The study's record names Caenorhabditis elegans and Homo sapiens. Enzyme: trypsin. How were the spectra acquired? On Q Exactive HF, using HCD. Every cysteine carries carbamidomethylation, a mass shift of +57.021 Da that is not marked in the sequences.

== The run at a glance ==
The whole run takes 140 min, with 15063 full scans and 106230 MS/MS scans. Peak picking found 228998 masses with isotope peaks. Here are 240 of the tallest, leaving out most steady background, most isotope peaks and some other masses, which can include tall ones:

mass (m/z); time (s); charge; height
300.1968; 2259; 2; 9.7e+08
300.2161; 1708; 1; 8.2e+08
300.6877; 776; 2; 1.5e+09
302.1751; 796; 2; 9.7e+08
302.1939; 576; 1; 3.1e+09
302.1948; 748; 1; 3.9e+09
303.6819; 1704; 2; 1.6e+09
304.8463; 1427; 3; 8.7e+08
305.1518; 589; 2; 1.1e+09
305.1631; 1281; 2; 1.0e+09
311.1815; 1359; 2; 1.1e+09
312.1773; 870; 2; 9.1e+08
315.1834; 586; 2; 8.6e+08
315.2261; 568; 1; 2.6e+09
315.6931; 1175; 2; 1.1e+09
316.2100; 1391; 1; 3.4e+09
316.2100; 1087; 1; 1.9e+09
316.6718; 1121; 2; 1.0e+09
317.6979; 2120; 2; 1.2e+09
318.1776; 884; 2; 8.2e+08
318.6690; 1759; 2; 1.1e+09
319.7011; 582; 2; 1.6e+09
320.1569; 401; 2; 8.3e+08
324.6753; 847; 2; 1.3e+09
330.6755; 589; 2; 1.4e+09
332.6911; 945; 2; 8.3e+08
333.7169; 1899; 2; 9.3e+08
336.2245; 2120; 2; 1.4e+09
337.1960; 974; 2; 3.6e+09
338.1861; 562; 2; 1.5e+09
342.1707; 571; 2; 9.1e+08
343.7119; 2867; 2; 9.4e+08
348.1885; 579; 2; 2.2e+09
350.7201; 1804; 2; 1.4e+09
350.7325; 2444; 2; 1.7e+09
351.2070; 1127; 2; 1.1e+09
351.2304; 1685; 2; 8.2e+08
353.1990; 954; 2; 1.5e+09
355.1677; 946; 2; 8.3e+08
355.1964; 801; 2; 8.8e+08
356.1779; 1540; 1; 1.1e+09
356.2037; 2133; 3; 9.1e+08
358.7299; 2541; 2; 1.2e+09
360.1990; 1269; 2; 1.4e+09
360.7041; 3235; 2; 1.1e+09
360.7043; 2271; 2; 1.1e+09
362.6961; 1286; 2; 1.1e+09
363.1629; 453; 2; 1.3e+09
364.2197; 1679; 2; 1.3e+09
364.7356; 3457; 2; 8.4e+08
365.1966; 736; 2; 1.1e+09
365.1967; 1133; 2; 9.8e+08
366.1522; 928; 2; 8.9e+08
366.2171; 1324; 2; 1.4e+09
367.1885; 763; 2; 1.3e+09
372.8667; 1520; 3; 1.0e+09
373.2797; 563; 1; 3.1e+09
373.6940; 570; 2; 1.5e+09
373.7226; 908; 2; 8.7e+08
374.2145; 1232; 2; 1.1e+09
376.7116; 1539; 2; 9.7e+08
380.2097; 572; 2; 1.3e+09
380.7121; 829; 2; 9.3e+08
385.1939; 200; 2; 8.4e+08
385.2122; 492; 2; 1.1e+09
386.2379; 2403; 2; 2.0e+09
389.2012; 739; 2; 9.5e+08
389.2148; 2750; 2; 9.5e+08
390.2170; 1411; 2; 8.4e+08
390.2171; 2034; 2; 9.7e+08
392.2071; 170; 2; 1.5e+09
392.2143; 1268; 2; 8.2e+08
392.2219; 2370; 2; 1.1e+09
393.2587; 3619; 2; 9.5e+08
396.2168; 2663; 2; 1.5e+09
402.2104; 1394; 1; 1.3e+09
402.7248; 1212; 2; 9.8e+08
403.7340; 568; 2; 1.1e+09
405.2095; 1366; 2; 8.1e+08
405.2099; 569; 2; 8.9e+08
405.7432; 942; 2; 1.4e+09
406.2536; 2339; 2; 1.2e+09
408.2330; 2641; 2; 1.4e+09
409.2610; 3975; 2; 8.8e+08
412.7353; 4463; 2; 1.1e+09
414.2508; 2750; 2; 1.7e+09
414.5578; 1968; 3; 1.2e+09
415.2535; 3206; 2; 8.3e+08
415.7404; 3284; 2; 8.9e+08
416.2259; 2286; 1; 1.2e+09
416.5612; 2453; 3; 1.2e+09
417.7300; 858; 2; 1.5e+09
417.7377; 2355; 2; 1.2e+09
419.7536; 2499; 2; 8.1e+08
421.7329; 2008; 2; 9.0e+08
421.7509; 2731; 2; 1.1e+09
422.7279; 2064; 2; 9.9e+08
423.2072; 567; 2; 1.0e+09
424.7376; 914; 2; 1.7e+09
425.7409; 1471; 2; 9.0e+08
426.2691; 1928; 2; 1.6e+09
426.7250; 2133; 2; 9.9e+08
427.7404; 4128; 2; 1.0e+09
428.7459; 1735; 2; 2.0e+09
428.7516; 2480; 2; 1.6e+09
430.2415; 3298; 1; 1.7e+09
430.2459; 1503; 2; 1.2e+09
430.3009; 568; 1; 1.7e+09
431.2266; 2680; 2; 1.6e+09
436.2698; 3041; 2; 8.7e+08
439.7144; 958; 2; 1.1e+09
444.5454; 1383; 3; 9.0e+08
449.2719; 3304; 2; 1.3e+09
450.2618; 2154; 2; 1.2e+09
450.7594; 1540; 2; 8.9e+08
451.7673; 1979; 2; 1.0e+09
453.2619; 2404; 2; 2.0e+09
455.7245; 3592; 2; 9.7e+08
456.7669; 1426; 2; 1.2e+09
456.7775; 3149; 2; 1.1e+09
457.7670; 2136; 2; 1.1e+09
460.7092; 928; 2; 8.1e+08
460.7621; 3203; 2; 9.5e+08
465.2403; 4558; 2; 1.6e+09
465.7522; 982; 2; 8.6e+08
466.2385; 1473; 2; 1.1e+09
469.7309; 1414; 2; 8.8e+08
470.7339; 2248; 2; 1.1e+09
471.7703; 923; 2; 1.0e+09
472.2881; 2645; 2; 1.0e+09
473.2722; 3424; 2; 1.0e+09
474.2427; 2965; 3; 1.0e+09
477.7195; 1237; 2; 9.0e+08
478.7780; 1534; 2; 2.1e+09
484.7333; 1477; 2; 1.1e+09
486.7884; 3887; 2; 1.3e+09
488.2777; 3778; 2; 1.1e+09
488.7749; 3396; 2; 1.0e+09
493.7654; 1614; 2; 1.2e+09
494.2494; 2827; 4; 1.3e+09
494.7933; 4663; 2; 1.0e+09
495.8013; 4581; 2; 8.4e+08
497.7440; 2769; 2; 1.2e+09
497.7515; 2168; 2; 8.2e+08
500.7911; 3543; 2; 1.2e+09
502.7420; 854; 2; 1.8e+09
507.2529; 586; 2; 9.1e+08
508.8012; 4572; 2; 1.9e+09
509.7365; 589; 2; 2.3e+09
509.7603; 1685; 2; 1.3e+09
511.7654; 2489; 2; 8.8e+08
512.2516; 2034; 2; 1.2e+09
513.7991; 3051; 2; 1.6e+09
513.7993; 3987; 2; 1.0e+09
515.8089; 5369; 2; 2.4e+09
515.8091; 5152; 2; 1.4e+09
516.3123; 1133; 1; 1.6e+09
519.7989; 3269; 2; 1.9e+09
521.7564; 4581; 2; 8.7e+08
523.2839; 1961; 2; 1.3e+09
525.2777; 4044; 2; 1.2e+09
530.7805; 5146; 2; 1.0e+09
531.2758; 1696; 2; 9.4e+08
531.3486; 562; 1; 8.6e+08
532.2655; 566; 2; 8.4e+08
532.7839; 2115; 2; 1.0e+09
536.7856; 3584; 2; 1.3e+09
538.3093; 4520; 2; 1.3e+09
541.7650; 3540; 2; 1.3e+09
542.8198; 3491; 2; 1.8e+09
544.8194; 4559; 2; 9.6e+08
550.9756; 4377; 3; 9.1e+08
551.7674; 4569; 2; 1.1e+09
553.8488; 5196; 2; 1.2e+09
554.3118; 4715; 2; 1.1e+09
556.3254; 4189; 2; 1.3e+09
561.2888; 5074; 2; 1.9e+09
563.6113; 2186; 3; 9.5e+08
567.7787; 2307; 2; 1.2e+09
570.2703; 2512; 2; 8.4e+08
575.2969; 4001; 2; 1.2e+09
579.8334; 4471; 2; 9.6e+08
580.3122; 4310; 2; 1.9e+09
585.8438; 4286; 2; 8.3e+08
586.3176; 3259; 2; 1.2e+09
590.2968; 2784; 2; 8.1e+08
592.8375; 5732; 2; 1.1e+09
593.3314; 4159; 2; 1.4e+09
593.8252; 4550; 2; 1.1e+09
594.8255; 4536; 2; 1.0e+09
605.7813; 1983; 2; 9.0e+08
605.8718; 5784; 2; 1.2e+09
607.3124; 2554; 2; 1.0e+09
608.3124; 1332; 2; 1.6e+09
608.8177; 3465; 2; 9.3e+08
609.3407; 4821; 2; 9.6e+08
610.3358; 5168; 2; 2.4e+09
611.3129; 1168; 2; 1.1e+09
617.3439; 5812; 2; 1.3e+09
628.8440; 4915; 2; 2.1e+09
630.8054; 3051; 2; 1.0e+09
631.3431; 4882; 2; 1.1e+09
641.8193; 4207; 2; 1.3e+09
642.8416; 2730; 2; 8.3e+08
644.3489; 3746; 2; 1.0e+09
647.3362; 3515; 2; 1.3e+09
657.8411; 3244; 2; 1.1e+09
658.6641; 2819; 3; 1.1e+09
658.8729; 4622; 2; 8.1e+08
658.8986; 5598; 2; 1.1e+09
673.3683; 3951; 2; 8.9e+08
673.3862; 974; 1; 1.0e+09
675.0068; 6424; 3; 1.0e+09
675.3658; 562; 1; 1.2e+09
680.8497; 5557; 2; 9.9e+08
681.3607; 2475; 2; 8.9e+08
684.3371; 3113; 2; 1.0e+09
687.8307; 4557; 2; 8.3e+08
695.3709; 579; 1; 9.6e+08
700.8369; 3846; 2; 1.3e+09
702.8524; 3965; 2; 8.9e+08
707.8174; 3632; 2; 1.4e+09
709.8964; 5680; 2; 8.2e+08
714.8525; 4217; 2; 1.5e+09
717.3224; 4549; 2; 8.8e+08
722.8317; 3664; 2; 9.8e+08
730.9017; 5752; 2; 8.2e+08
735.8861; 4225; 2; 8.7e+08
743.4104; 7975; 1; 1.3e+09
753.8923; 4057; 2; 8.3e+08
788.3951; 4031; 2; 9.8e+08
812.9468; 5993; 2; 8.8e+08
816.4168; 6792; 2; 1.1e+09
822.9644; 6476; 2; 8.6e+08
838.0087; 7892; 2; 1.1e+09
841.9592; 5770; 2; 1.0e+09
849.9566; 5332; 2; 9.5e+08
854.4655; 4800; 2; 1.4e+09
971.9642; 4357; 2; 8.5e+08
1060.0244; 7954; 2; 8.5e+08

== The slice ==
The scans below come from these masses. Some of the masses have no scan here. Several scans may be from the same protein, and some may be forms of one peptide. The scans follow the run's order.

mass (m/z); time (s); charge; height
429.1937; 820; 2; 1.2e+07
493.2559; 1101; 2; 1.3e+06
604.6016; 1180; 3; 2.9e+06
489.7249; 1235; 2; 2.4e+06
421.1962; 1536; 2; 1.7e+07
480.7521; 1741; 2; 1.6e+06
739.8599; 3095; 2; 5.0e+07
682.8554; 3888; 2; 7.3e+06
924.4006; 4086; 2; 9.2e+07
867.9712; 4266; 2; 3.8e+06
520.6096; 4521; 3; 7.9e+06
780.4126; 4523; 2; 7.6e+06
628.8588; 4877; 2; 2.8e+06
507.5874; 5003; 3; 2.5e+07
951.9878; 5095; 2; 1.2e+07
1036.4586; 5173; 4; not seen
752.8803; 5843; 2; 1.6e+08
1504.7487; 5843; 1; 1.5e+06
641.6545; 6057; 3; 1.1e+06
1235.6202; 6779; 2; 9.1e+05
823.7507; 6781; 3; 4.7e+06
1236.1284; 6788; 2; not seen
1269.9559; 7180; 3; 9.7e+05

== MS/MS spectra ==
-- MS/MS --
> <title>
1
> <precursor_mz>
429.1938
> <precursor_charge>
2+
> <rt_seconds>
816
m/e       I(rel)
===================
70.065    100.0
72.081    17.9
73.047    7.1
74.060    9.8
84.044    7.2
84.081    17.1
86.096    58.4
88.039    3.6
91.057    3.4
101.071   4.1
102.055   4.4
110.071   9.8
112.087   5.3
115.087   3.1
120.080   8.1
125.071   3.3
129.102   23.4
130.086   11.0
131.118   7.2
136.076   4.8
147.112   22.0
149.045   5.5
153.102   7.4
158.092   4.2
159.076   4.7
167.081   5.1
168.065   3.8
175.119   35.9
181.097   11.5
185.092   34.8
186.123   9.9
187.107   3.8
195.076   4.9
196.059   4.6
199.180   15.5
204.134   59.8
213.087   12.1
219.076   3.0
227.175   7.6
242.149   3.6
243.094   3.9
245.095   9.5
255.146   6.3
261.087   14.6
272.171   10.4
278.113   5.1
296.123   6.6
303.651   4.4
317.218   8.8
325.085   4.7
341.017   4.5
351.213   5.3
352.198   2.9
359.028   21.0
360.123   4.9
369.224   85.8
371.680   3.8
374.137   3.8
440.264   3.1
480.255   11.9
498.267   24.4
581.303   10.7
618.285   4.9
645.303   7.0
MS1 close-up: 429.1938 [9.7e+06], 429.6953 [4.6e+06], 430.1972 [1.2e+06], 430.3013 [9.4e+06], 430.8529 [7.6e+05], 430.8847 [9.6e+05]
Proposed sequence: DPM[Oxidation]EPPR
Confidence: 0.99
Source protein: SNW domain-containing protein 1 (SNW1, Q13573, Homo sapiens)
Ions assigned:
| m/z | ion |
|---|---|
| 175.119 | y1 |
| 272.171 | y2 |
| 369.224 | y3 |
| 498.267 | y4 |
| 645.303 | y5 |
| 371.680 | y6²⁺ |
| 213.087 | b2 |
| 360.123 | b3 |
| 158.092 | y1-NH3 |
| 255.146 | y2-NH3 |
| 351.213 | y3-H2O |
| 352.198 | y3-NH3 |
| 480.255 | y4-H2O |
| 581.303 | y5-CH4SO |
| 195.076 | b2-H2O |
| 296.123 | b3-CH4SO |
| 88.039 | a1 |
| 185.092 | a2 |
| 245.095 | int PM[Oxidation] |
| 374.137 | int PM[Oxidation]E |
| 70.065 | immonium P |
| 84.044 | immonium E-H2O |
| 102.055 | immonium E |
| 112.087 | immonium R-NH3 |

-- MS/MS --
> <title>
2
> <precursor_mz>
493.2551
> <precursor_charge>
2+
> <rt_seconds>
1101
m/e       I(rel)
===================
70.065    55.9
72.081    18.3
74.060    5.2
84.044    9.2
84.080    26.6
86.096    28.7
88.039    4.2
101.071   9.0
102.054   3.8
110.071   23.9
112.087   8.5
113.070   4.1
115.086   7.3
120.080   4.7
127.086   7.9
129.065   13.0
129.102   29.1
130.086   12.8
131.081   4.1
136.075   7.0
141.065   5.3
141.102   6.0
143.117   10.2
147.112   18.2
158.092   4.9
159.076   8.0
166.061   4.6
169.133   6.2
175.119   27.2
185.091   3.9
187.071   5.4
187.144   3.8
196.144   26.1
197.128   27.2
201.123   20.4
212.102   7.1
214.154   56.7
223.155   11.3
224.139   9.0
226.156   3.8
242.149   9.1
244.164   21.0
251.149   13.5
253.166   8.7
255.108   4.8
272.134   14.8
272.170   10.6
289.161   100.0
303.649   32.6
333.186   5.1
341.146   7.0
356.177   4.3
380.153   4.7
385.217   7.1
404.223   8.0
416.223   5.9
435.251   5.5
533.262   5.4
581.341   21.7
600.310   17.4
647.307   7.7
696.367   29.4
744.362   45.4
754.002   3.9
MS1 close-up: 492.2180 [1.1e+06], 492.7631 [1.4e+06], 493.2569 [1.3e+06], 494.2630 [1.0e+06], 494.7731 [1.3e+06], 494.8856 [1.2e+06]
Proposed sequence: QIPNEASAR
Confidence: 0.99
Source protein: Coiled-coil domain-containing protein 14 (CCDC14, Q49A88, Homo sapiens)
Ions assigned:
| m/z | ion |
|---|---|
| 175.119 | y1 |
| 333.186 | y3 |
| 404.223 | y4 |
| 533.262 | y5 |
| 647.307 | y6 |
| 744.362 | y7 |
| 242.149 | b2 |
| 158.092 | y1-NH3 |
| 224.139 | b2-H2O |
| 101.071 | a1 |
| 214.154 | a2 |
| 341.146 | int PNE |
| 70.065 | immonium P |
| 84.044 | immonium E-H2O |
| 86.096 | immonium L/I |
| 102.054 | immonium E |
| 112.087 | immonium R-NH3 |

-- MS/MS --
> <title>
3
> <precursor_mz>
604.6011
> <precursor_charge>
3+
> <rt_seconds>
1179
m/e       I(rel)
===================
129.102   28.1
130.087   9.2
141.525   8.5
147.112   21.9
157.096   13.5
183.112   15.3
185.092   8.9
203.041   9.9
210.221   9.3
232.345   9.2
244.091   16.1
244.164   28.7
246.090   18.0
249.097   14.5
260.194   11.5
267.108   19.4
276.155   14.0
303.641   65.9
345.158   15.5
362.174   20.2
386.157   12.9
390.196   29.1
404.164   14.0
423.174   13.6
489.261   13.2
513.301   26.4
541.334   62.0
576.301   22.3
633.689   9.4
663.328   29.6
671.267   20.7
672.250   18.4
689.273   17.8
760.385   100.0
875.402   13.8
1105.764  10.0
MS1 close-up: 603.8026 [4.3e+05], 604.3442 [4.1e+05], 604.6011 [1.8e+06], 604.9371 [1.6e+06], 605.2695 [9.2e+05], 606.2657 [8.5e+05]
Proposed sequence: EHHNGNFTDPSSVNEK
Confidence: 0.99
Source protein: Vacuole membrane protein 1 (VMP1, Q96GC9, Homo sapiens)
Ions assigned:
| m/z | ion |
|---|---|
| 147.112 | y1 |
| 276.155 | y2 |
| 390.196 | y3 |
| 489.261 | y4 |
| 576.301 | y5 |
| 663.328 | y6 |
| 760.385 | y7 |
| 875.402 | y8 |
| 267.108 | b2 |
| 404.164 | b3 |
| 689.273 | b6 |
| 129.102 | y1-H2O |
| 130.087 | y1-NH3 |
| 249.097 | b2-H2O |
| 386.157 | b3-H2O |
| 671.267 | b6-H2O |
| 672.250 | b6-NH3 |
| 157.096 | int PS-CO |
| 185.092 | int PS |
| 244.091 | int NE |
| 423.174 | int HNGN |

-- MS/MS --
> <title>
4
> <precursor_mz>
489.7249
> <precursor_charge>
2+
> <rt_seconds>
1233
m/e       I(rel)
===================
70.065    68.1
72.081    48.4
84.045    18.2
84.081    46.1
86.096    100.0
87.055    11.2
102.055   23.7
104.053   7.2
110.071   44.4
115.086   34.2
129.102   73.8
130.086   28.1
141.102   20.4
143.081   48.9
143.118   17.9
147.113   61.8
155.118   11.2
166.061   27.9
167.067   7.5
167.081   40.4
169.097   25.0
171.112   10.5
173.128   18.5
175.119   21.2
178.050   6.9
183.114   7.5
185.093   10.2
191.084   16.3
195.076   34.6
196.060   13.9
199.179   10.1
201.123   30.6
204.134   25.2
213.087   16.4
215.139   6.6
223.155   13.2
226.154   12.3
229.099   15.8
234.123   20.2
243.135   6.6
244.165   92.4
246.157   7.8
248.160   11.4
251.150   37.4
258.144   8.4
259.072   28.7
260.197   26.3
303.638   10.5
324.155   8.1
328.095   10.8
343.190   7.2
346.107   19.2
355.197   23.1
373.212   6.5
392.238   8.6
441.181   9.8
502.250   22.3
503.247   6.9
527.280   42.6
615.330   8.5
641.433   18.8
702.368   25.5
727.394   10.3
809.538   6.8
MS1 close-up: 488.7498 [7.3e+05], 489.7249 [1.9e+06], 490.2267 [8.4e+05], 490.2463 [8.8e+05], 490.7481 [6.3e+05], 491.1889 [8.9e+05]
Proposed sequence: EM[Oxidation]SLEEPK
Confidence: 0.99
Source protein: Pre-mRNA-splicing factor SLU7 (SLU7, O95391, Homo sapiens)
Ions assigned:
| m/z | ion |
|---|---|
| 147.113 | y1 |
| 244.165 | y2 |
| 373.212 | y3 |
| 502.250 | y4 |
| 615.330 | y5 |
| 702.368 | y6 |
| 129.102 | y1-H2O |
| 130.086 | y1-NH3 |
| 226.154 | y2-H2O |
| 355.197 | y3-H2O |
| 213.087 | b2-CH4SO |
| 259.072 | b2-H2O |
| 346.107 | b3-H2O |
| 102.055 | a1 |
| 70.065 | immonium P |
| 84.045 | immonium E-H2O |
| 84.081 | immonium K-NH3 |
| 86.096 | immonium L/I |
| 104.053 | immonium M |

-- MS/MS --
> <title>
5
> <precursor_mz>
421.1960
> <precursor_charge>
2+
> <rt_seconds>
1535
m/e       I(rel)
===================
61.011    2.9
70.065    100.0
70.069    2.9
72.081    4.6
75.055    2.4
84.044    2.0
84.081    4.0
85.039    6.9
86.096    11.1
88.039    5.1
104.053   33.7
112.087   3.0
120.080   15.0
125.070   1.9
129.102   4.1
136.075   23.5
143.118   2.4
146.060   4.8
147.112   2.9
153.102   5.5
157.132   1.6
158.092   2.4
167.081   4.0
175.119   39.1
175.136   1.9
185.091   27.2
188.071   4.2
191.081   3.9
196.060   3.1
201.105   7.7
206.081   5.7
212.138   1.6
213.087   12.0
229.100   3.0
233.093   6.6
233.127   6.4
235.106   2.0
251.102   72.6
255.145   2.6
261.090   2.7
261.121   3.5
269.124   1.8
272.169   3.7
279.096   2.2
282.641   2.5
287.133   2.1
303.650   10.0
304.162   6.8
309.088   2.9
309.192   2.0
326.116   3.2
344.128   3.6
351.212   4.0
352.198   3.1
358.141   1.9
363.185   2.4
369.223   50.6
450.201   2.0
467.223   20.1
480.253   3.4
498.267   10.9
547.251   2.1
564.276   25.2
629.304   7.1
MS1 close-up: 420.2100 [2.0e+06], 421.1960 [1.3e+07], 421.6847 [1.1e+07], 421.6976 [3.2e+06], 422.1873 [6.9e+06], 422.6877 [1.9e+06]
Against scan 1, this peptide measures about 16.00 Da lighter. The peaks in common include that scan's b2, y1, y2, y3 and y4. Shifted by that mass: that scan's b3 to 344.128, y5 to 629.304.
Proposed sequence: DPMEPPR
Confidence: 0.99
Source protein: SNW domain-containing protein 1 (SNW1, Q13573, Homo sapiens)
Ions assigned:
| m/z | ion |
|---|---|
| 175.119 | y1 |
| 272.169 | y2 |
| 369.223 | y3 |
| 498.267 | y4 |
| 629.304 | y5 |
| 213.087 | b2 |
| 344.128 | b3 |
| 158.092 | y1-NH3 |
| 255.145 | y2-NH3 |
| 351.212 | y3-H2O |
| 352.198 | y3-NH3 |
| 480.253 | y4-H2O |
| 326.116 | b3-H2O |
| 88.039 | a1 |
| 185.091 | a2 |
| 201.105 | int PM-CO |
| 229.100 | int PM |
| 233.093 | int ME-CO |
| 261.090 | int ME |
| 358.141 | int PME |
| 70.065 | immonium P |
| 84.044 | immonium E-H2O |
| 104.053 | immonium M |
| 112.087 | immonium R-NH3 |

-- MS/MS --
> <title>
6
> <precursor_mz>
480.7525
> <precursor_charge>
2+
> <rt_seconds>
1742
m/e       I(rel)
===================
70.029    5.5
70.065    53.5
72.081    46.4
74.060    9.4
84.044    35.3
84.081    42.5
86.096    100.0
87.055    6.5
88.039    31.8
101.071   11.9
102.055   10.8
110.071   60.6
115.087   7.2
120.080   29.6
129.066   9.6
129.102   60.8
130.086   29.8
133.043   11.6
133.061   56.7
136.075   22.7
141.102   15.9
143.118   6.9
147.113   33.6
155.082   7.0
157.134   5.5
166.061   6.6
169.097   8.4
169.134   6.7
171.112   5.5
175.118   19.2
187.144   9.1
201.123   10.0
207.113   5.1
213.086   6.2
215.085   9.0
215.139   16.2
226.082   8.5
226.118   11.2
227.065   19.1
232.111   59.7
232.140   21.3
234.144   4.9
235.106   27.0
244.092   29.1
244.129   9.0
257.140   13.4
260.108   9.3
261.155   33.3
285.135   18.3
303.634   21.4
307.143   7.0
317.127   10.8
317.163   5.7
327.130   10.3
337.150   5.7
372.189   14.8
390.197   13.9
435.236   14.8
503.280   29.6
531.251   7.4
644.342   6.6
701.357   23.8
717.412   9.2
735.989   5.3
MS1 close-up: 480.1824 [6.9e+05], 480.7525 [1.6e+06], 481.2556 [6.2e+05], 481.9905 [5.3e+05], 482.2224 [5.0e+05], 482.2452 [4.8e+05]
Proposed sequence: DQTILENK
Confidence: 0.99
Source protein: Coiled-coil domain-containing protein 14 (CCDC14, Q49A88, Homo sapiens)
Ions assigned:
| m/z | ion |
|---|---|
| 147.113 | y1 |
| 261.155 | y2 |
| 390.197 | y3 |
| 503.280 | y4 |
| 717.412 | y6 |
| 244.092 | b2 |
| 129.102 | y1-H2O |
| 130.086 | y1-NH3 |
| 244.129 | y2-NH3 |
| 372.189 | y3-H2O |
| 226.082 | b2-H2O |
| 227.065 | b2-NH3 |
| 327.130 | b3-H2O |
| 88.039 | a1 |
| 74.060 | immonium T |
| 84.044 | immonium E-H2O |
| 84.081 | immonium K-NH3 |
| 86.096 | immonium L/I |
| 87.055 | immonium N |
| 101.071 | immonium Q |
| 102.055 | immonium E |

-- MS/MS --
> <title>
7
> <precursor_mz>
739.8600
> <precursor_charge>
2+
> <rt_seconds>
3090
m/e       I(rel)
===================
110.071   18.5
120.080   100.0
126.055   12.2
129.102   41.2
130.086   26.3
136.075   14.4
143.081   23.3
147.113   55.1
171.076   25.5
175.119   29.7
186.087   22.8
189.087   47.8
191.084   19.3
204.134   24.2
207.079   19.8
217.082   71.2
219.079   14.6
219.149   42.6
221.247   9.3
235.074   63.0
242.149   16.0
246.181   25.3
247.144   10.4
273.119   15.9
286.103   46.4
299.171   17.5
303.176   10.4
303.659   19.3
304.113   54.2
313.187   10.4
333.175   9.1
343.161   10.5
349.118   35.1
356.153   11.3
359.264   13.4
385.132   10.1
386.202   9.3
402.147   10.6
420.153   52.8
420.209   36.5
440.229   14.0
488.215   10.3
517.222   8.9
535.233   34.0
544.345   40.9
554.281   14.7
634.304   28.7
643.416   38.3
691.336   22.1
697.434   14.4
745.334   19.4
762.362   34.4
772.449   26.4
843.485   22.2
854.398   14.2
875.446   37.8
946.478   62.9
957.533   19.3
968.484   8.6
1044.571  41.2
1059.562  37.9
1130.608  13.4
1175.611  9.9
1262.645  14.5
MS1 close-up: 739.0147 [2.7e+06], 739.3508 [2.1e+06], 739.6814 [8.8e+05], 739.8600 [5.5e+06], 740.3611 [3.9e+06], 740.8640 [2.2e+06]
Proposed sequence: M[Oxidation]SNALAIQVDSEGK
Confidence: 0.99
Source protein: SNW domain-containing protein 1 (SNW1, Q13573, Homo sapiens)
Ions assigned:
| m/z | ion |
|---|---|
| 147.113 | y1 |
| 204.134 | y2 |
| 333.175 | y3 |
| 420.209 | y4 |
| 535.233 | y5 |
| 634.304 | y6 |
| 762.362 | y7 |
| 875.446 | y8 |
| 946.478 | y9 |
| 1059.562 | y10 |
| 1130.608 | y11 |
| 235.074 | b2 |
| 349.118 | b3 |
| 420.153 | b4 |
| 129.102 | y1-H2O |
| 130.086 | y1-NH3 |
| 517.222 | y5-H2O |
| 745.334 | y7-NH3 |
| 171.076 | b2-CH4SO |
| 356.153 | b4-CH4SO |
| 402.147 | b4-H2O |
| 207.079 | a2 |
| 273.119 | int SNA |
| 299.171 | int NAL |
| 313.187 | int AIQ |
| 343.161 | int QVD |
| 386.202 | int SNAL |

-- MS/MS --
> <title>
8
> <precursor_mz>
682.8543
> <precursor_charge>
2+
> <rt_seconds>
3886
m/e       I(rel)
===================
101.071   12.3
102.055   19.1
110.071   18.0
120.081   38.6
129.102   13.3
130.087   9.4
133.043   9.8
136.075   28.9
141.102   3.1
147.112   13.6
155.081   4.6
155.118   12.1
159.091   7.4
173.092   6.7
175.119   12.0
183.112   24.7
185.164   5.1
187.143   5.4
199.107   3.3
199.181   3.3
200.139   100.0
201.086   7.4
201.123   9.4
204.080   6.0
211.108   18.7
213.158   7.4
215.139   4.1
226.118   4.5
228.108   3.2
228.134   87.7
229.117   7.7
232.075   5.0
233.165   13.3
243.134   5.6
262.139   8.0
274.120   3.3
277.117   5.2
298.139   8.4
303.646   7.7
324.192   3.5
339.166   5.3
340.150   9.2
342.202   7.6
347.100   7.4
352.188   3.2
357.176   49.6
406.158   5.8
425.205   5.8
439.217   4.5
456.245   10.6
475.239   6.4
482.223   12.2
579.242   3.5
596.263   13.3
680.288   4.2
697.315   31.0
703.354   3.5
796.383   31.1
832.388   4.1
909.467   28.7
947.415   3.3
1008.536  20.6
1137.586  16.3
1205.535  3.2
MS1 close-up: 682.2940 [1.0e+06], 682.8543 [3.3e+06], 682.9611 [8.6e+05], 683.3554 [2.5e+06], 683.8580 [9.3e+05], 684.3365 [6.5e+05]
Proposed sequence: NLEVIVTNGYDK
Confidence: 0.99
Source protein: Acyl-CoA-binding domain-containing protein 5 (ACBD5, Q5T8D3, Homo sapiens)
Ions assigned:
| m/z | ion |
|---|---|
| 147.112 | y1 |
| 262.139 | y2 |
| 425.205 | y3 |
| 482.223 | y4 |
| 596.263 | y5 |
| 697.315 | y6 |
| 796.383 | y7 |
| 909.467 | y8 |
| 1008.536 | y9 |
| 1137.586 | y10 |
| 228.134 | b2 |
| 357.176 | b3 |
| 456.245 | b4 |
| 129.102 | y1-H2O |
| 130.087 | y1-NH3 |
| 579.242 | y5-NH3 |
| 680.288 | y6-NH3 |
| 211.108 | b2-NH3 |
| 339.166 | b3-H2O |
| 340.150 | b3-NH3 |
| 439.217 | b4-NH3 |
| 200.139 | a2 |
| 183.112 | int VT-H2O |
| 185.164 | int VI-CO |
| 201.123 | int VT |
| 213.158 | int VI |
| 215.139 | int LE-CO |
| 229.117 | int EV |
| 243.134 | int LE |
| 324.192 | int LEV-H2O |
| 342.202 | int LEV |
| 102.055 | immonium E |
| 136.075 | immonium Y |

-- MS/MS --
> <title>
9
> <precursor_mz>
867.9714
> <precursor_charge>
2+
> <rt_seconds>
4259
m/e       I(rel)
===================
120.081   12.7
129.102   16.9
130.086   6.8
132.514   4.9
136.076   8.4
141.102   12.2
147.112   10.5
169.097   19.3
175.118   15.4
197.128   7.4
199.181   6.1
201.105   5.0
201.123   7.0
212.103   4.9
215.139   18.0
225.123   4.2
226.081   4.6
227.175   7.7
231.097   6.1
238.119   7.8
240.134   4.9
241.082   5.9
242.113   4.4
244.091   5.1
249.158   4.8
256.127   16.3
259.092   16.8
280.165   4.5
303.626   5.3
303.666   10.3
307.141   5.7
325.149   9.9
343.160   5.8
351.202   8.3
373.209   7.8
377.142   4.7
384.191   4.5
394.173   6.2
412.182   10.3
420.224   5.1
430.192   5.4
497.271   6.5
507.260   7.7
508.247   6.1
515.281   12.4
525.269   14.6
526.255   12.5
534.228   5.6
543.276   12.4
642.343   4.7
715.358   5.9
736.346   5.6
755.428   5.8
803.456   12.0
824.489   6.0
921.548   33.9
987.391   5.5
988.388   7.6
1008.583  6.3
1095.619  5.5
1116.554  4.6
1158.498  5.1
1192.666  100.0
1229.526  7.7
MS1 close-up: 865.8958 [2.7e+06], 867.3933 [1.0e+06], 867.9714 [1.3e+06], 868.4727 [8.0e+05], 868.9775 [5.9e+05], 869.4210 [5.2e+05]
Proposed sequence: no peptide assigned

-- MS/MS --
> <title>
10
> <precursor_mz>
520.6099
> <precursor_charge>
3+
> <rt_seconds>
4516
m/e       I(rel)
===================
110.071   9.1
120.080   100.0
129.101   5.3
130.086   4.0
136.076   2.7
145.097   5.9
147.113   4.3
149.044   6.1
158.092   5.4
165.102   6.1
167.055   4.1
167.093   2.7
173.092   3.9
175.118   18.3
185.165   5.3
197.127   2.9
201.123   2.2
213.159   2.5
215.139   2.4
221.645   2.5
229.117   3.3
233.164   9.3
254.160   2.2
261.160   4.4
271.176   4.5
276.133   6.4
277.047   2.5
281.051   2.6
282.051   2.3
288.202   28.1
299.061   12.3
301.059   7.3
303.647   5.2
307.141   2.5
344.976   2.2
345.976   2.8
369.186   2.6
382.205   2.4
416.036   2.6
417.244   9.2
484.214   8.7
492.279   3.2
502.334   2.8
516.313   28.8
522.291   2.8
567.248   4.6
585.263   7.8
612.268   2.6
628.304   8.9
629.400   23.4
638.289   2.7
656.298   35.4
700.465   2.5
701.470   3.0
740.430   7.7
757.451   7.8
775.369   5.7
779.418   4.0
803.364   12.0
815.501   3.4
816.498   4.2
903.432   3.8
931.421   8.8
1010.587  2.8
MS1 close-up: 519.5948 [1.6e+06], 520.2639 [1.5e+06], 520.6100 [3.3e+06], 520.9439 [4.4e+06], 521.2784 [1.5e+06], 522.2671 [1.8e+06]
Proposed sequence: RPDDTAFQIVELR
Confidence: 0.99
Source protein: SUN domain-containing protein 1 (SUN1, O94901, Homo sapiens)
Ions assigned:
| m/z | ion |
|---|---|
| 175.118 | y1 |
| 288.202 | y2 |
| 417.244 | y3 |
| 516.313 | y4 |
| 629.400 | y5 |
| 757.451 | y6 |
| 254.160 | b2 |
| 369.186 | b3 |
| 484.214 | b4 |
| 585.263 | b5 |
| 656.298 | b6 |
| 803.364 | b7 |
| 931.421 | b8 |
| 158.092 | y1-NH3 |
| 271.176 | y2-NH3 |
| 740.430 | y6-NH3 |
| 567.248 | b5-H2O |
| 638.289 | b6-H2O |
| 628.304 | b11-NH3²⁺ |
| 775.369 | a7 |
| 903.432 | a8 |
| 145.097 | int TA-CO |
| 173.092 | int TA |
| 185.165 | int IV-CO |
| 201.123 | int VE-CO |
| 213.159 | int IV |
| 229.117 | int VE |
| 276.133 | int FQ |
| 120.080 | immonium F |

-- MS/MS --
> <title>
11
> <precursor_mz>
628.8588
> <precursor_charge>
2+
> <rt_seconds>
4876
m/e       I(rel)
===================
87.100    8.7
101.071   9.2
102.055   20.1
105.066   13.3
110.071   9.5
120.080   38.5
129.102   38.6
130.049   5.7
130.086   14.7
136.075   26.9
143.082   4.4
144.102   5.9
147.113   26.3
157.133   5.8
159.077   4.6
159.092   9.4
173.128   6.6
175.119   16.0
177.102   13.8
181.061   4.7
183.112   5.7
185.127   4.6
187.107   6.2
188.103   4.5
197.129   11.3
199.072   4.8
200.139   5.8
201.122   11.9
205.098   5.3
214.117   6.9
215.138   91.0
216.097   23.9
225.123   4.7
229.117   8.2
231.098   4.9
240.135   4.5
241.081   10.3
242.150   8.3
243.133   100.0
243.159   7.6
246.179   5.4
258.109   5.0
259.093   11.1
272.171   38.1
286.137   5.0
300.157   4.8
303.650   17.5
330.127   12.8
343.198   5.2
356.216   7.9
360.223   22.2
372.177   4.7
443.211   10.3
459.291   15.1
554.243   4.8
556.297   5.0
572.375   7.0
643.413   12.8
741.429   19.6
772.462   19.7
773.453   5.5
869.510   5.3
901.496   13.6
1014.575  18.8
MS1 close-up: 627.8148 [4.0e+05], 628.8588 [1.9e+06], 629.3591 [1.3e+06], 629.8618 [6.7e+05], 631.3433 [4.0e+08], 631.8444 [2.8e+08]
Proposed sequence: IELEEALVNVK
Confidence: 0.99
Source protein: Coiled-coil domain-containing protein 14 (CCDC14, Q49A88, Homo sapiens)
Ions assigned:
| m/z | ion |
|---|---|
| 147.113 | y1 |
| 246.179 | y2 |
| 360.223 | y3 |
| 459.291 | y4 |
| 572.375 | y5 |
| 643.413 | y6 |
| 901.496 | y8 |
| 1014.575 | y9 |
| 243.133 | b2 |
| 356.216 | b3 |
| 129.102 | y1-H2O |
| 130.086 | y1-NH3 |
| 343.198 | y3-NH3 |
| 225.123 | b2-H2O |
| 215.138 | a2 |
| 157.133 | int AL-CO |
| 185.127 | int AL |
| 214.117 | int VN |
| 231.098 | int EE-CO |
| 241.081 | int EE-H2O |
| 259.093 | int EE |
| 330.127 | int EEA |
| 372.177 | int ELE |
| 443.211 | int LEEA |
| 102.055 | immonium E |

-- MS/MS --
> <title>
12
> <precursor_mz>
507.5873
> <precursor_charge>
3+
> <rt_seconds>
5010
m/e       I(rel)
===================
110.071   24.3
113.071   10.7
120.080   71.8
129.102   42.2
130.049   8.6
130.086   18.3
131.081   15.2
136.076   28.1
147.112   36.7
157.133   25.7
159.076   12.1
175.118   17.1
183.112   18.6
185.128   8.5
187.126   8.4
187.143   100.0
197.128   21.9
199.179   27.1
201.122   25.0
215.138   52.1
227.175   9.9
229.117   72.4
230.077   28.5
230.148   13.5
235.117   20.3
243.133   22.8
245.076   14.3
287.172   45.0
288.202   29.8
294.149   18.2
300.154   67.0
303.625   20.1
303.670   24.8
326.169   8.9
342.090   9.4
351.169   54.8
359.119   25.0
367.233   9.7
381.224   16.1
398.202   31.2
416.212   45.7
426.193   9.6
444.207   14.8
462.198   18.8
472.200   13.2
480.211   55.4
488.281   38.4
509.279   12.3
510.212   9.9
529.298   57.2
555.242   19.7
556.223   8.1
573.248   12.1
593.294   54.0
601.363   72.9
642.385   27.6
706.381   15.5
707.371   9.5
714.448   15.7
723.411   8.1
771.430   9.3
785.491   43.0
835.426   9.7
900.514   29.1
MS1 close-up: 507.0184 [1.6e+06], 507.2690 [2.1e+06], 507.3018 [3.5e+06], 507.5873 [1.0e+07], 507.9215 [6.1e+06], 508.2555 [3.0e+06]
Proposed sequence: TLNDELEIIEGM[Oxidation]K
Confidence: 0.85
Other possibilities: TLNDELELIEGM[Oxidation]K (0.15)
Leucine and isoleucine cannot be told apart here.
Source protein: 60 kDa heat shock protein, mitochondrial (HSPD1, P10809, Homo sapiens) (or a close relative)
Ions assigned (first sequence):
| m/z | ion |
|---|---|
| 147.112 | y1 |
| 294.149 | y2 |
| 351.169 | y3 |
| 480.211 | y4 |
| 593.294 | y5 |
| 706.381 | y6 |
| 835.426 | y7 |
| 215.138 | b2 |
| 444.207 | b4 |
| 573.248 | b5 |
| 129.102 | y1-H2O |
| 130.086 | y1-NH3 |
| 230.148 | y2-CH4SO |
| 287.172 | y3-CH4SO |
| 462.198 | y4-H2O |
| 529.298 | y5-CH4SO |
| 642.385 | y6-CH4SO |
| 197.128 | b2-H2O |
| 426.193 | b4-H2O |
| 555.242 | b5-H2O |
| 556.223 | b5-NH3 |
| 187.143 | a2 |
| 416.212 | a4 |
| 300.154 | int IEG |
| 359.119 | int NDE |
| 472.200 | int LNDE |

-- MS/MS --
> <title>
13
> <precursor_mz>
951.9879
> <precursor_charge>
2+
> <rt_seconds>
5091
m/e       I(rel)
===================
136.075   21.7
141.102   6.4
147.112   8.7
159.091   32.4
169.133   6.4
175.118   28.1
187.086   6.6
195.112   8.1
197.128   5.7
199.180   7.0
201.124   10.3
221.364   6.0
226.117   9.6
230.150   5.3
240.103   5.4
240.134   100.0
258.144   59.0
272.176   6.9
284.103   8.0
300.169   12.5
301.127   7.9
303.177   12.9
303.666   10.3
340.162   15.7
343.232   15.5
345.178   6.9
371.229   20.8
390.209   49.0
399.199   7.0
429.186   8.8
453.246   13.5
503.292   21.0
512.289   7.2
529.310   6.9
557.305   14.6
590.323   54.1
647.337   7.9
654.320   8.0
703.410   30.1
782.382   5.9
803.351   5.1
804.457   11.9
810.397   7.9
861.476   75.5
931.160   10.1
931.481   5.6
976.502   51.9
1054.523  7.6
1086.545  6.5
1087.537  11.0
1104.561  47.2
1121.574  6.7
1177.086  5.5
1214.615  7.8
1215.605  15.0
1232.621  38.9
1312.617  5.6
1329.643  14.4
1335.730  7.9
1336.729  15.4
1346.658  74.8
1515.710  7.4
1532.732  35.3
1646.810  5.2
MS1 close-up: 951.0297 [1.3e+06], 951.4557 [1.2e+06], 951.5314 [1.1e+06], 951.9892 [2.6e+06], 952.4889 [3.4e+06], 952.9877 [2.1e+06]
Proposed sequence: GSLLWNQQDGTLSLSQR
Confidence: 0.99
Source protein: ER membrane protein complex subunit 10 (EMC10, Q5UCC4, Homo sapiens)
Ions assigned:
| m/z | ion |
|---|---|
| 175.118 | y1 |
| 303.177 | y2 |
| 390.209 | y3 |
| 503.292 | y4 |
| 590.323 | y5 |
| 703.410 | y6 |
| 804.457 | y7 |
| 861.476 | y8 |
| 976.502 | y9 |
| 1104.561 | y10 |
| 1232.621 | y11 |
| 1346.658 | y12 |
| 1532.732 | y13 |
| 258.144 | b3 |
| 371.229 | b4 |
| 557.305 | b5 |
| 1086.545 | y10-H2O |
| 1087.537 | y10-NH3 |
| 1214.615 | y11-H2O |
| 1215.605 | y11-NH3 |
| 1329.643 | y12-NH3 |
| 1515.710 | y13-NH3 |
| 240.134 | b3-H2O |
| 654.320 | b6-NH3 |
| 782.382 | b7-NH3 |
| 230.150 | a3 |
| 343.232 | a4 |
| 529.310 | a5 |
| 201.124 | int SL |
| 272.176 | int LW-CO |
| 300.169 | int LW |
| 301.127 | int WN |
| 429.186 | int WNQ |
| 159.091 | immonium W |

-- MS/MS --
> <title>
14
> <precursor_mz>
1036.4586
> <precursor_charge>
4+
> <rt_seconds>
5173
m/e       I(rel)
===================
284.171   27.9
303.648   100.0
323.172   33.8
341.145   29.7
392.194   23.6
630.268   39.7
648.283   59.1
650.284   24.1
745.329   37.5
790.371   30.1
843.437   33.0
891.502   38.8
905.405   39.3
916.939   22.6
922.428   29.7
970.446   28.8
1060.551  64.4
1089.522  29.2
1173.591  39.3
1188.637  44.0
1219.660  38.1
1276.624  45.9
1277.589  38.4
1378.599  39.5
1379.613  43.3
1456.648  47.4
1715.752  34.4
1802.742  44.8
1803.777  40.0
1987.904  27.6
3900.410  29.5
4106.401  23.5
Proposed sequence: LHM[Oxidation]YSPPQCVPENTGYTYALSSSYSSDALDFETEHK at M+2
Confidence: 0.90
Source protein: SUN domain-containing protein 1 (SUN1, O94901, Homo sapiens)
Ions assigned:
| m/z | ion |
|---|---|
| 284.171 | y2 |
| 790.371 | y6 |
| 905.405 | y7 |
| 1089.522 | y9 |
| 1378.599 | y12 |
| 1715.752 | y15 |
| 1802.742 | y16 |
| 1456.648 | y26²⁺ |
| 648.283 | b5 |
| 745.329 | b6 |
| 970.446 | b8 |
| 1277.589 | y23-H2O²⁺ |
| 630.268 | b5-H2O |
| 323.172 | int PPQ |
| 341.145 | int PEN |
| 1379.613 | y12 13C |

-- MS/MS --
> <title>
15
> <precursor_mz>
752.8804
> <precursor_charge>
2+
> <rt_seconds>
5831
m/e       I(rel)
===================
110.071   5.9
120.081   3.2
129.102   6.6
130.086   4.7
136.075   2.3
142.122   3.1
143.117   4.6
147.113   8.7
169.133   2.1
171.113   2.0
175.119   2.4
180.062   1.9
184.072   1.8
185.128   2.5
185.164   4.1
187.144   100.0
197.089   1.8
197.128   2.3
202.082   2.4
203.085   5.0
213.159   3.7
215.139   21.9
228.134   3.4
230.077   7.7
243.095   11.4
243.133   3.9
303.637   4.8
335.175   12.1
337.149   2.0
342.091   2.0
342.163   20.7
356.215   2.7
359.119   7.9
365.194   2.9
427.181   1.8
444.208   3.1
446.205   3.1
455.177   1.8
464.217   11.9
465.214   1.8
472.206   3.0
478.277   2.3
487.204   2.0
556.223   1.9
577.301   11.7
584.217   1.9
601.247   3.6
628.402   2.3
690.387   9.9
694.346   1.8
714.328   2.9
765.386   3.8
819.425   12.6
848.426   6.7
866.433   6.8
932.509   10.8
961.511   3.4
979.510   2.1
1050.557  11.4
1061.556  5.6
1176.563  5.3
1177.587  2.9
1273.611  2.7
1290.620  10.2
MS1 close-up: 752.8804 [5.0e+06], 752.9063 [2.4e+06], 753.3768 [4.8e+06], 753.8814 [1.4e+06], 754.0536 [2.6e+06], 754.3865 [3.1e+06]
Against scan 12, the neutral mass is about 15.99 Da lighter. The peaks in common include scan 12's b2, b4 and y1. Shifted by that mass: scan 12's y3 to 335.175, y4 to 464.217, y5 to 577.301, y6 to 690.387, y7 to 819.425.
Proposed sequence: TLNDELEIIEGMK
Confidence: 0.85
Other possibilities: TLNDELELIEGMK (0.15)
Leucine and isoleucine cannot be told apart here.
Source protein: 60 kDa heat shock protein, mitochondrial (HSPD1, P10809, Homo sapiens) (or a close relative)
Ions assigned (first sequence):
| m/z | ion |
|---|---|
| 147.113 | y1 |
| 335.175 | y3 |
| 464.217 | y4 |
| 577.301 | y5 |
| 690.387 | y6 |
| 819.425 | y7 |
| 932.509 | y8 |
| 1061.556 | y9 |
| 1290.620 | y11 |
| 215.139 | b2 |
| 444.208 | b4 |
| 129.102 | y1-H2O |
| 130.086 | y1-NH3 |
| 446.205 | y4-H2O |
| 1273.611 | y11-NH3 |
| 197.128 | b2-H2O |
| 427.181 | b4-NH3 |
| 556.223 | b5-NH3 |
| 187.144 | a2 |
| 202.082 | int ND-CO |
| 228.134 | int LN |
| 230.077 | int ND |
| 243.133 | int EL |
| 356.215 | int LEI |
| 359.119 | int NDE |
| 472.206 | int LNDE |
| 487.204 | int DELE |

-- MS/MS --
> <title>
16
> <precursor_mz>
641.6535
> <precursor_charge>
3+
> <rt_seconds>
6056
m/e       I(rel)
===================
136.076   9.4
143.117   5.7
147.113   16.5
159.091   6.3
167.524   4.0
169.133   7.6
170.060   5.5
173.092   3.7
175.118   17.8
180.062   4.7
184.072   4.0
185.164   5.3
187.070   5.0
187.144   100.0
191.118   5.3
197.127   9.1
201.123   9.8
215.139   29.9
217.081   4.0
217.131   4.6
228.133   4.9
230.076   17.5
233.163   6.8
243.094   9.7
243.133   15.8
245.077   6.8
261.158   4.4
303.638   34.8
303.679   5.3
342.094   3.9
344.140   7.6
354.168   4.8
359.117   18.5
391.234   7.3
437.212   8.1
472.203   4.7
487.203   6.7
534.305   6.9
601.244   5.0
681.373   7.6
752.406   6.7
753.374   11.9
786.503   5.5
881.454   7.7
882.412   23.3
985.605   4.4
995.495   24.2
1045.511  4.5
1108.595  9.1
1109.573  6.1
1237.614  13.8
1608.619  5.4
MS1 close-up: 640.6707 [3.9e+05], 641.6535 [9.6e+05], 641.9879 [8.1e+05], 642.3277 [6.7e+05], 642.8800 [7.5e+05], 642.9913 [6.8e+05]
Compared with scan 15, this peptide measures about 418.19 Da heavier. Recurring here: that scan's b2. Shifted by that mass: that scan's y3 to 753.374 (y6 here), y4 to 882.412 (y7 here), y5 to 995.495 (y8 here), y7 to 1237.614 (y10 here).
Proposed sequence: TLNDELEIIEGMKFDR
Confidence: 0.85
Other possibilities: TLNDELELIEGMKFDR (0.15)
Leucine and isoleucine cannot be told apart here.
Source protein: 60 kDa heat shock protein, mitochondrial (HSPD1, P10809, Homo sapiens) (or a close relative)
Ions assigned (first sequence):
| m/z | ion |
|---|---|
| 175.118 | y1 |
| 437.212 | y3 |
| 753.374 | y6 |
| 882.412 | y7 |
| 995.495 | y8 |
| 1237.614 | y10 |
| 215.139 | b2 |
| 197.127 | b2-H2O |
| 187.144 | a2 |
| 187.070 | int EG |
| 217.081 | int DE-CO |
| 228.133 | int LN |
| 230.076 | int ND |
| 243.133 | int EL |
| 245.077 | int DE |
| 359.117 | int NDE |
| 472.203 | int LNDE |
| 487.203 | int DELE |

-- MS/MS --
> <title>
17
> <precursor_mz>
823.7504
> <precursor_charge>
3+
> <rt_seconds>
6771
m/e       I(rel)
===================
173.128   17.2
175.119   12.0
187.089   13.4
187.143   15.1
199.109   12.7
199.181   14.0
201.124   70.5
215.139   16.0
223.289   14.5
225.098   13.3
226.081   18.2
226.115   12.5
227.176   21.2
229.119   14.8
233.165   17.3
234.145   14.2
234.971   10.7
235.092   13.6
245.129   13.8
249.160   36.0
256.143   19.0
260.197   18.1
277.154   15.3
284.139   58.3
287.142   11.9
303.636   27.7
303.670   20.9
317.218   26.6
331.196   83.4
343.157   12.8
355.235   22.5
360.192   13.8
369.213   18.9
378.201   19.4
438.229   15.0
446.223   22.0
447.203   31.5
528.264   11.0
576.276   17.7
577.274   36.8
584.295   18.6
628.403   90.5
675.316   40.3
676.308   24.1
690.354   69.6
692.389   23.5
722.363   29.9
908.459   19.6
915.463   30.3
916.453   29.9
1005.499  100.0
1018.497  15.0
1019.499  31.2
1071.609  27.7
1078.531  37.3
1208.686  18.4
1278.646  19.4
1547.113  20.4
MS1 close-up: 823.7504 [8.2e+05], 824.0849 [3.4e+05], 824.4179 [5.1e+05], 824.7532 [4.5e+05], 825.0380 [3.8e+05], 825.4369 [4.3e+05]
Proposed sequence: DINPHIPQYISSVPWYIDPSK
Confidence: 0.99
Source protein: Pre-mRNA-splicing factor SLU7 (SLU7, O95391, Homo sapiens)
Ions assigned:
| m/z | ion |
|---|---|
| 234.145 | y2 |
| 331.196 | y3 |
| 446.223 | y4 |
| 722.363 | y6 |
| 908.459 | y7 |
| 1005.499 | y8 |
| 229.119 | b2 |
| 343.157 | b3 |
| 577.274 | b5 |
| 690.354 | b6 |
| 915.463 | b8 |
| 1078.531 | b9 |
| 1278.646 | b11 |
| 201.124 | a2 |
| 447.203 | int PWY |
| 675.316 | int PWYID |

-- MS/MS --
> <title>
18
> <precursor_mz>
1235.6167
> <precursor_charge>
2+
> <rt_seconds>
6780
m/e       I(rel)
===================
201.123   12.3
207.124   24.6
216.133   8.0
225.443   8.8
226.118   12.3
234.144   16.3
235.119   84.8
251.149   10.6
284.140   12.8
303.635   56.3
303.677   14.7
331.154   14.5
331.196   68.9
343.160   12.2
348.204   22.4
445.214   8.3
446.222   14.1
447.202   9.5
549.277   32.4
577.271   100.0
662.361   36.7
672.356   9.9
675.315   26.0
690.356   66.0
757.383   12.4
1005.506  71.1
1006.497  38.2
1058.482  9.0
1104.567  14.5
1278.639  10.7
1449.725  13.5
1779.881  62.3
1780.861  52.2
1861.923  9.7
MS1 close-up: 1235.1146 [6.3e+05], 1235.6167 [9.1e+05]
Proposed sequence: DINPHIPQYISSVPWYIDPSK at M+1
Confidence: 0.50
Other possibilities: DINPHIPQ[Deamidated]YISSVPWYIDPSK (0.40)
The extra dalton could be deamidation or an isotope peak.
Source protein: Pre-mRNA-splicing factor SLU7 (SLU7, O95391, Homo sapiens)
Ions assigned (first sequence):
| m/z | ion |
|---|---|
| 234.144 | y2 |
| 331.196 | y3 |
| 446.222 | y4 |
| 1005.506 | y8 |
| 1104.567 | y9 |
| 1779.881 | y15 |
| 343.160 | b3 |
| 577.271 | b5 |
| 690.356 | b6 |
| 1278.639 | b11 |
| 216.133 | y2-H2O |
| 201.123 | a2 |
| 549.277 | a5 |
| 662.361 | a6 |
| 207.124 | int PH-CO |
| 226.118 | int PQ |
| 235.119 | int PH |
| 251.149 | int HI |
| 284.140 | int PW |
| 348.204 | int PHI |
| 447.202 | int PWY |
| 675.315 | int PWYID |

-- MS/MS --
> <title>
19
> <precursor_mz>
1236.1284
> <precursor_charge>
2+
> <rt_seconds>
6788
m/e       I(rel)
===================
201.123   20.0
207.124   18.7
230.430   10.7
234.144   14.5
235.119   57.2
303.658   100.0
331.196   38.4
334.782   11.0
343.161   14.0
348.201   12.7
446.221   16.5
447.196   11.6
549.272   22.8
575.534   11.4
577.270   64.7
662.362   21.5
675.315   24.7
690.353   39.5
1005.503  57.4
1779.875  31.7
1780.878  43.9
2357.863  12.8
Proposed sequence: DINPHIPQYISSVPWYIDPSK at M+2
Confidence: 0.90
Source protein: Pre-mRNA-splicing factor SLU7 (SLU7, O95391, Homo sapiens)
Ions assigned:
| m/z | ion |
|---|---|
| 234.144 | y2 |
| 331.196 | y3 |
| 446.221 | y4 |
| 1005.503 | y8 |
| 1779.875 | y15 |
| 343.161 | b3 |
| 577.270 | b5 |
| 690.353 | b6 |
| 201.123 | a2 |
| 549.272 | a5 |
| 662.362 | a6 |
| 207.124 | int PH-CO |
| 235.119 | int PH |
| 348.201 | int PHI |
| 675.315 | int PWYID |
| 1780.878 | y15 13C |

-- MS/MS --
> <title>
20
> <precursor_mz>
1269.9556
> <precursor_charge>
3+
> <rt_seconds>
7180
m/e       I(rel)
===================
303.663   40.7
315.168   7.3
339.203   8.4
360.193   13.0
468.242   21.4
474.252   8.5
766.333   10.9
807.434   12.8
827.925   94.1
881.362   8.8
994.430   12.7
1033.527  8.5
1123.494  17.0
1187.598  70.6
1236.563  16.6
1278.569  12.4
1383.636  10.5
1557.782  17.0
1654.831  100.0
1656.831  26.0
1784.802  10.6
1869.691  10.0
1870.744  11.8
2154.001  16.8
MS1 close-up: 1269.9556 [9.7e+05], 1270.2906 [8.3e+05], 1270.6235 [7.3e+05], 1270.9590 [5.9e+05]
Proposed sequence: GHEVEDVDLELFNTSVQLQPPTTAPGPETAAFIER
Confidence: 0.90
Source protein: ER membrane protein complex subunit 10 (EMC10, Q5UCC4, Homo sapiens)
Ions assigned:
| m/z | ion |
|---|---|
| 807.434 | y7 |
| 1033.527 | y9 |
| 1187.598 | y11 |
| 1557.782 | y15 |
| 1654.831 | y16 |
| 827.925 | y16²⁺ |
| 766.333 | b7 |
| 881.362 | b8 |
| 994.430 | b9 |
| 1123.494 | b10 |
| 1236.563 | b11 |
| 1383.636 | b12 |
| 1784.802 | b16 |
| 2154.001 | b19 |
| 339.203 | int LQP |
| 468.242 | int PPTTA |

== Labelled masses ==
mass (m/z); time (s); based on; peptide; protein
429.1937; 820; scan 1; DPM[Oxidation]EPPR; SNW1
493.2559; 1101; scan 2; QIPNEASAR; CCDC14
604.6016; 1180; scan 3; EHHNGNFTDPSSVNEK; VMP1
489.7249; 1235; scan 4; EM[Oxidation]SLEEPK; SLU7
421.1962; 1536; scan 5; DPMEPPR; SNW1
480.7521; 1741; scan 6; DQTILENK; CCDC14
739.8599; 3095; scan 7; M[Oxidation]SNALAIQVDSEGK; SNW1
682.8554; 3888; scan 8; NLEVIVTNGYDK; ACBD5
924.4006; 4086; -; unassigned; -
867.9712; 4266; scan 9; unassigned; -
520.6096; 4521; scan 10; RPDDTAFQIVELR; SUN1
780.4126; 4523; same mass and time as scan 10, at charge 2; RPDDTAFQIVELR; SUN1
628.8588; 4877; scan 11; IELEEALVNVK; CCDC14
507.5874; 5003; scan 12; TLNDELEIIEGM[Oxidation]K; HSPD1 (or a close relative)
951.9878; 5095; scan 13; GSLLWNQQDGTLSLSQR; EMC10
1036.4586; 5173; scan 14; LHM[Oxidation]YSPPQCVPENTGYTYALSSSYSSDALDFETEHK at M+2; SUN1
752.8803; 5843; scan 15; TLNDELEIIEGMK; HSPD1 (or a close relative)
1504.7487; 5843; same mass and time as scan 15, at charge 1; TLNDELEIIEGMK; HSPD1 (or a close relative)
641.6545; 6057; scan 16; TLNDELEIIEGMKFDR; HSPD1 (or a close relative)
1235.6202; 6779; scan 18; DINPHIPQYISSVPWYIDPSK at M+1 (uncertain); SLU7
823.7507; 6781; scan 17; DINPHIPQYISSVPWYIDPSK; SLU7
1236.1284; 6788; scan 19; DINPHIPQYISSVPWYIDPSK at M+2; SLU7
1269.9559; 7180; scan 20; GHEVEDVDLELFNTSVQLQPPTTAPGPETAAFIER; EMC10

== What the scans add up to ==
- Scans 1, 5 and 7: 2 peptides of SNW domain-containing protein 1 (SNW1, Q13573, Homo sapiens). These scans cover residues 82-95 and 205-211 of its 536 residues.
- Scans 2, 6 and 11: 3 peptides of Coiled-coil domain-containing protein 14 (CCDC14, Q49A88, Homo sapiens). These scans cover residues 173-181, 577-584 and 596-606 of its 953 residues.
- Scans 4, 17, 18 and 19: 2 peptides of Pre-mRNA-splicing factor SLU7 (SLU7, O95391, Homo sapiens). These scans cover residues 19-26 and 58-78 of its 586 residues.
- Scans 10 and 14: 2 peptides of SUN domain-containing protein 1 (SUN1, O94901, Homo sapiens). These scans cover residues 6-41 and 749-761 of its 785 residues.
- Scans 12, 15 and 16: 2 peptides of 60 kDa heat shock protein, mitochondrial (HSPD1, P10809, Homo sapiens). These scans cover residues 206-221 of its 573 residues. Each could also come from a close relative.
- Scans 13 and 20: 2 peptides of ER membrane protein complex subunit 10 (EMC10, Q5UCC4, Homo sapiens). These scans cover residues 72-88 and 170-204 of its 262 residues.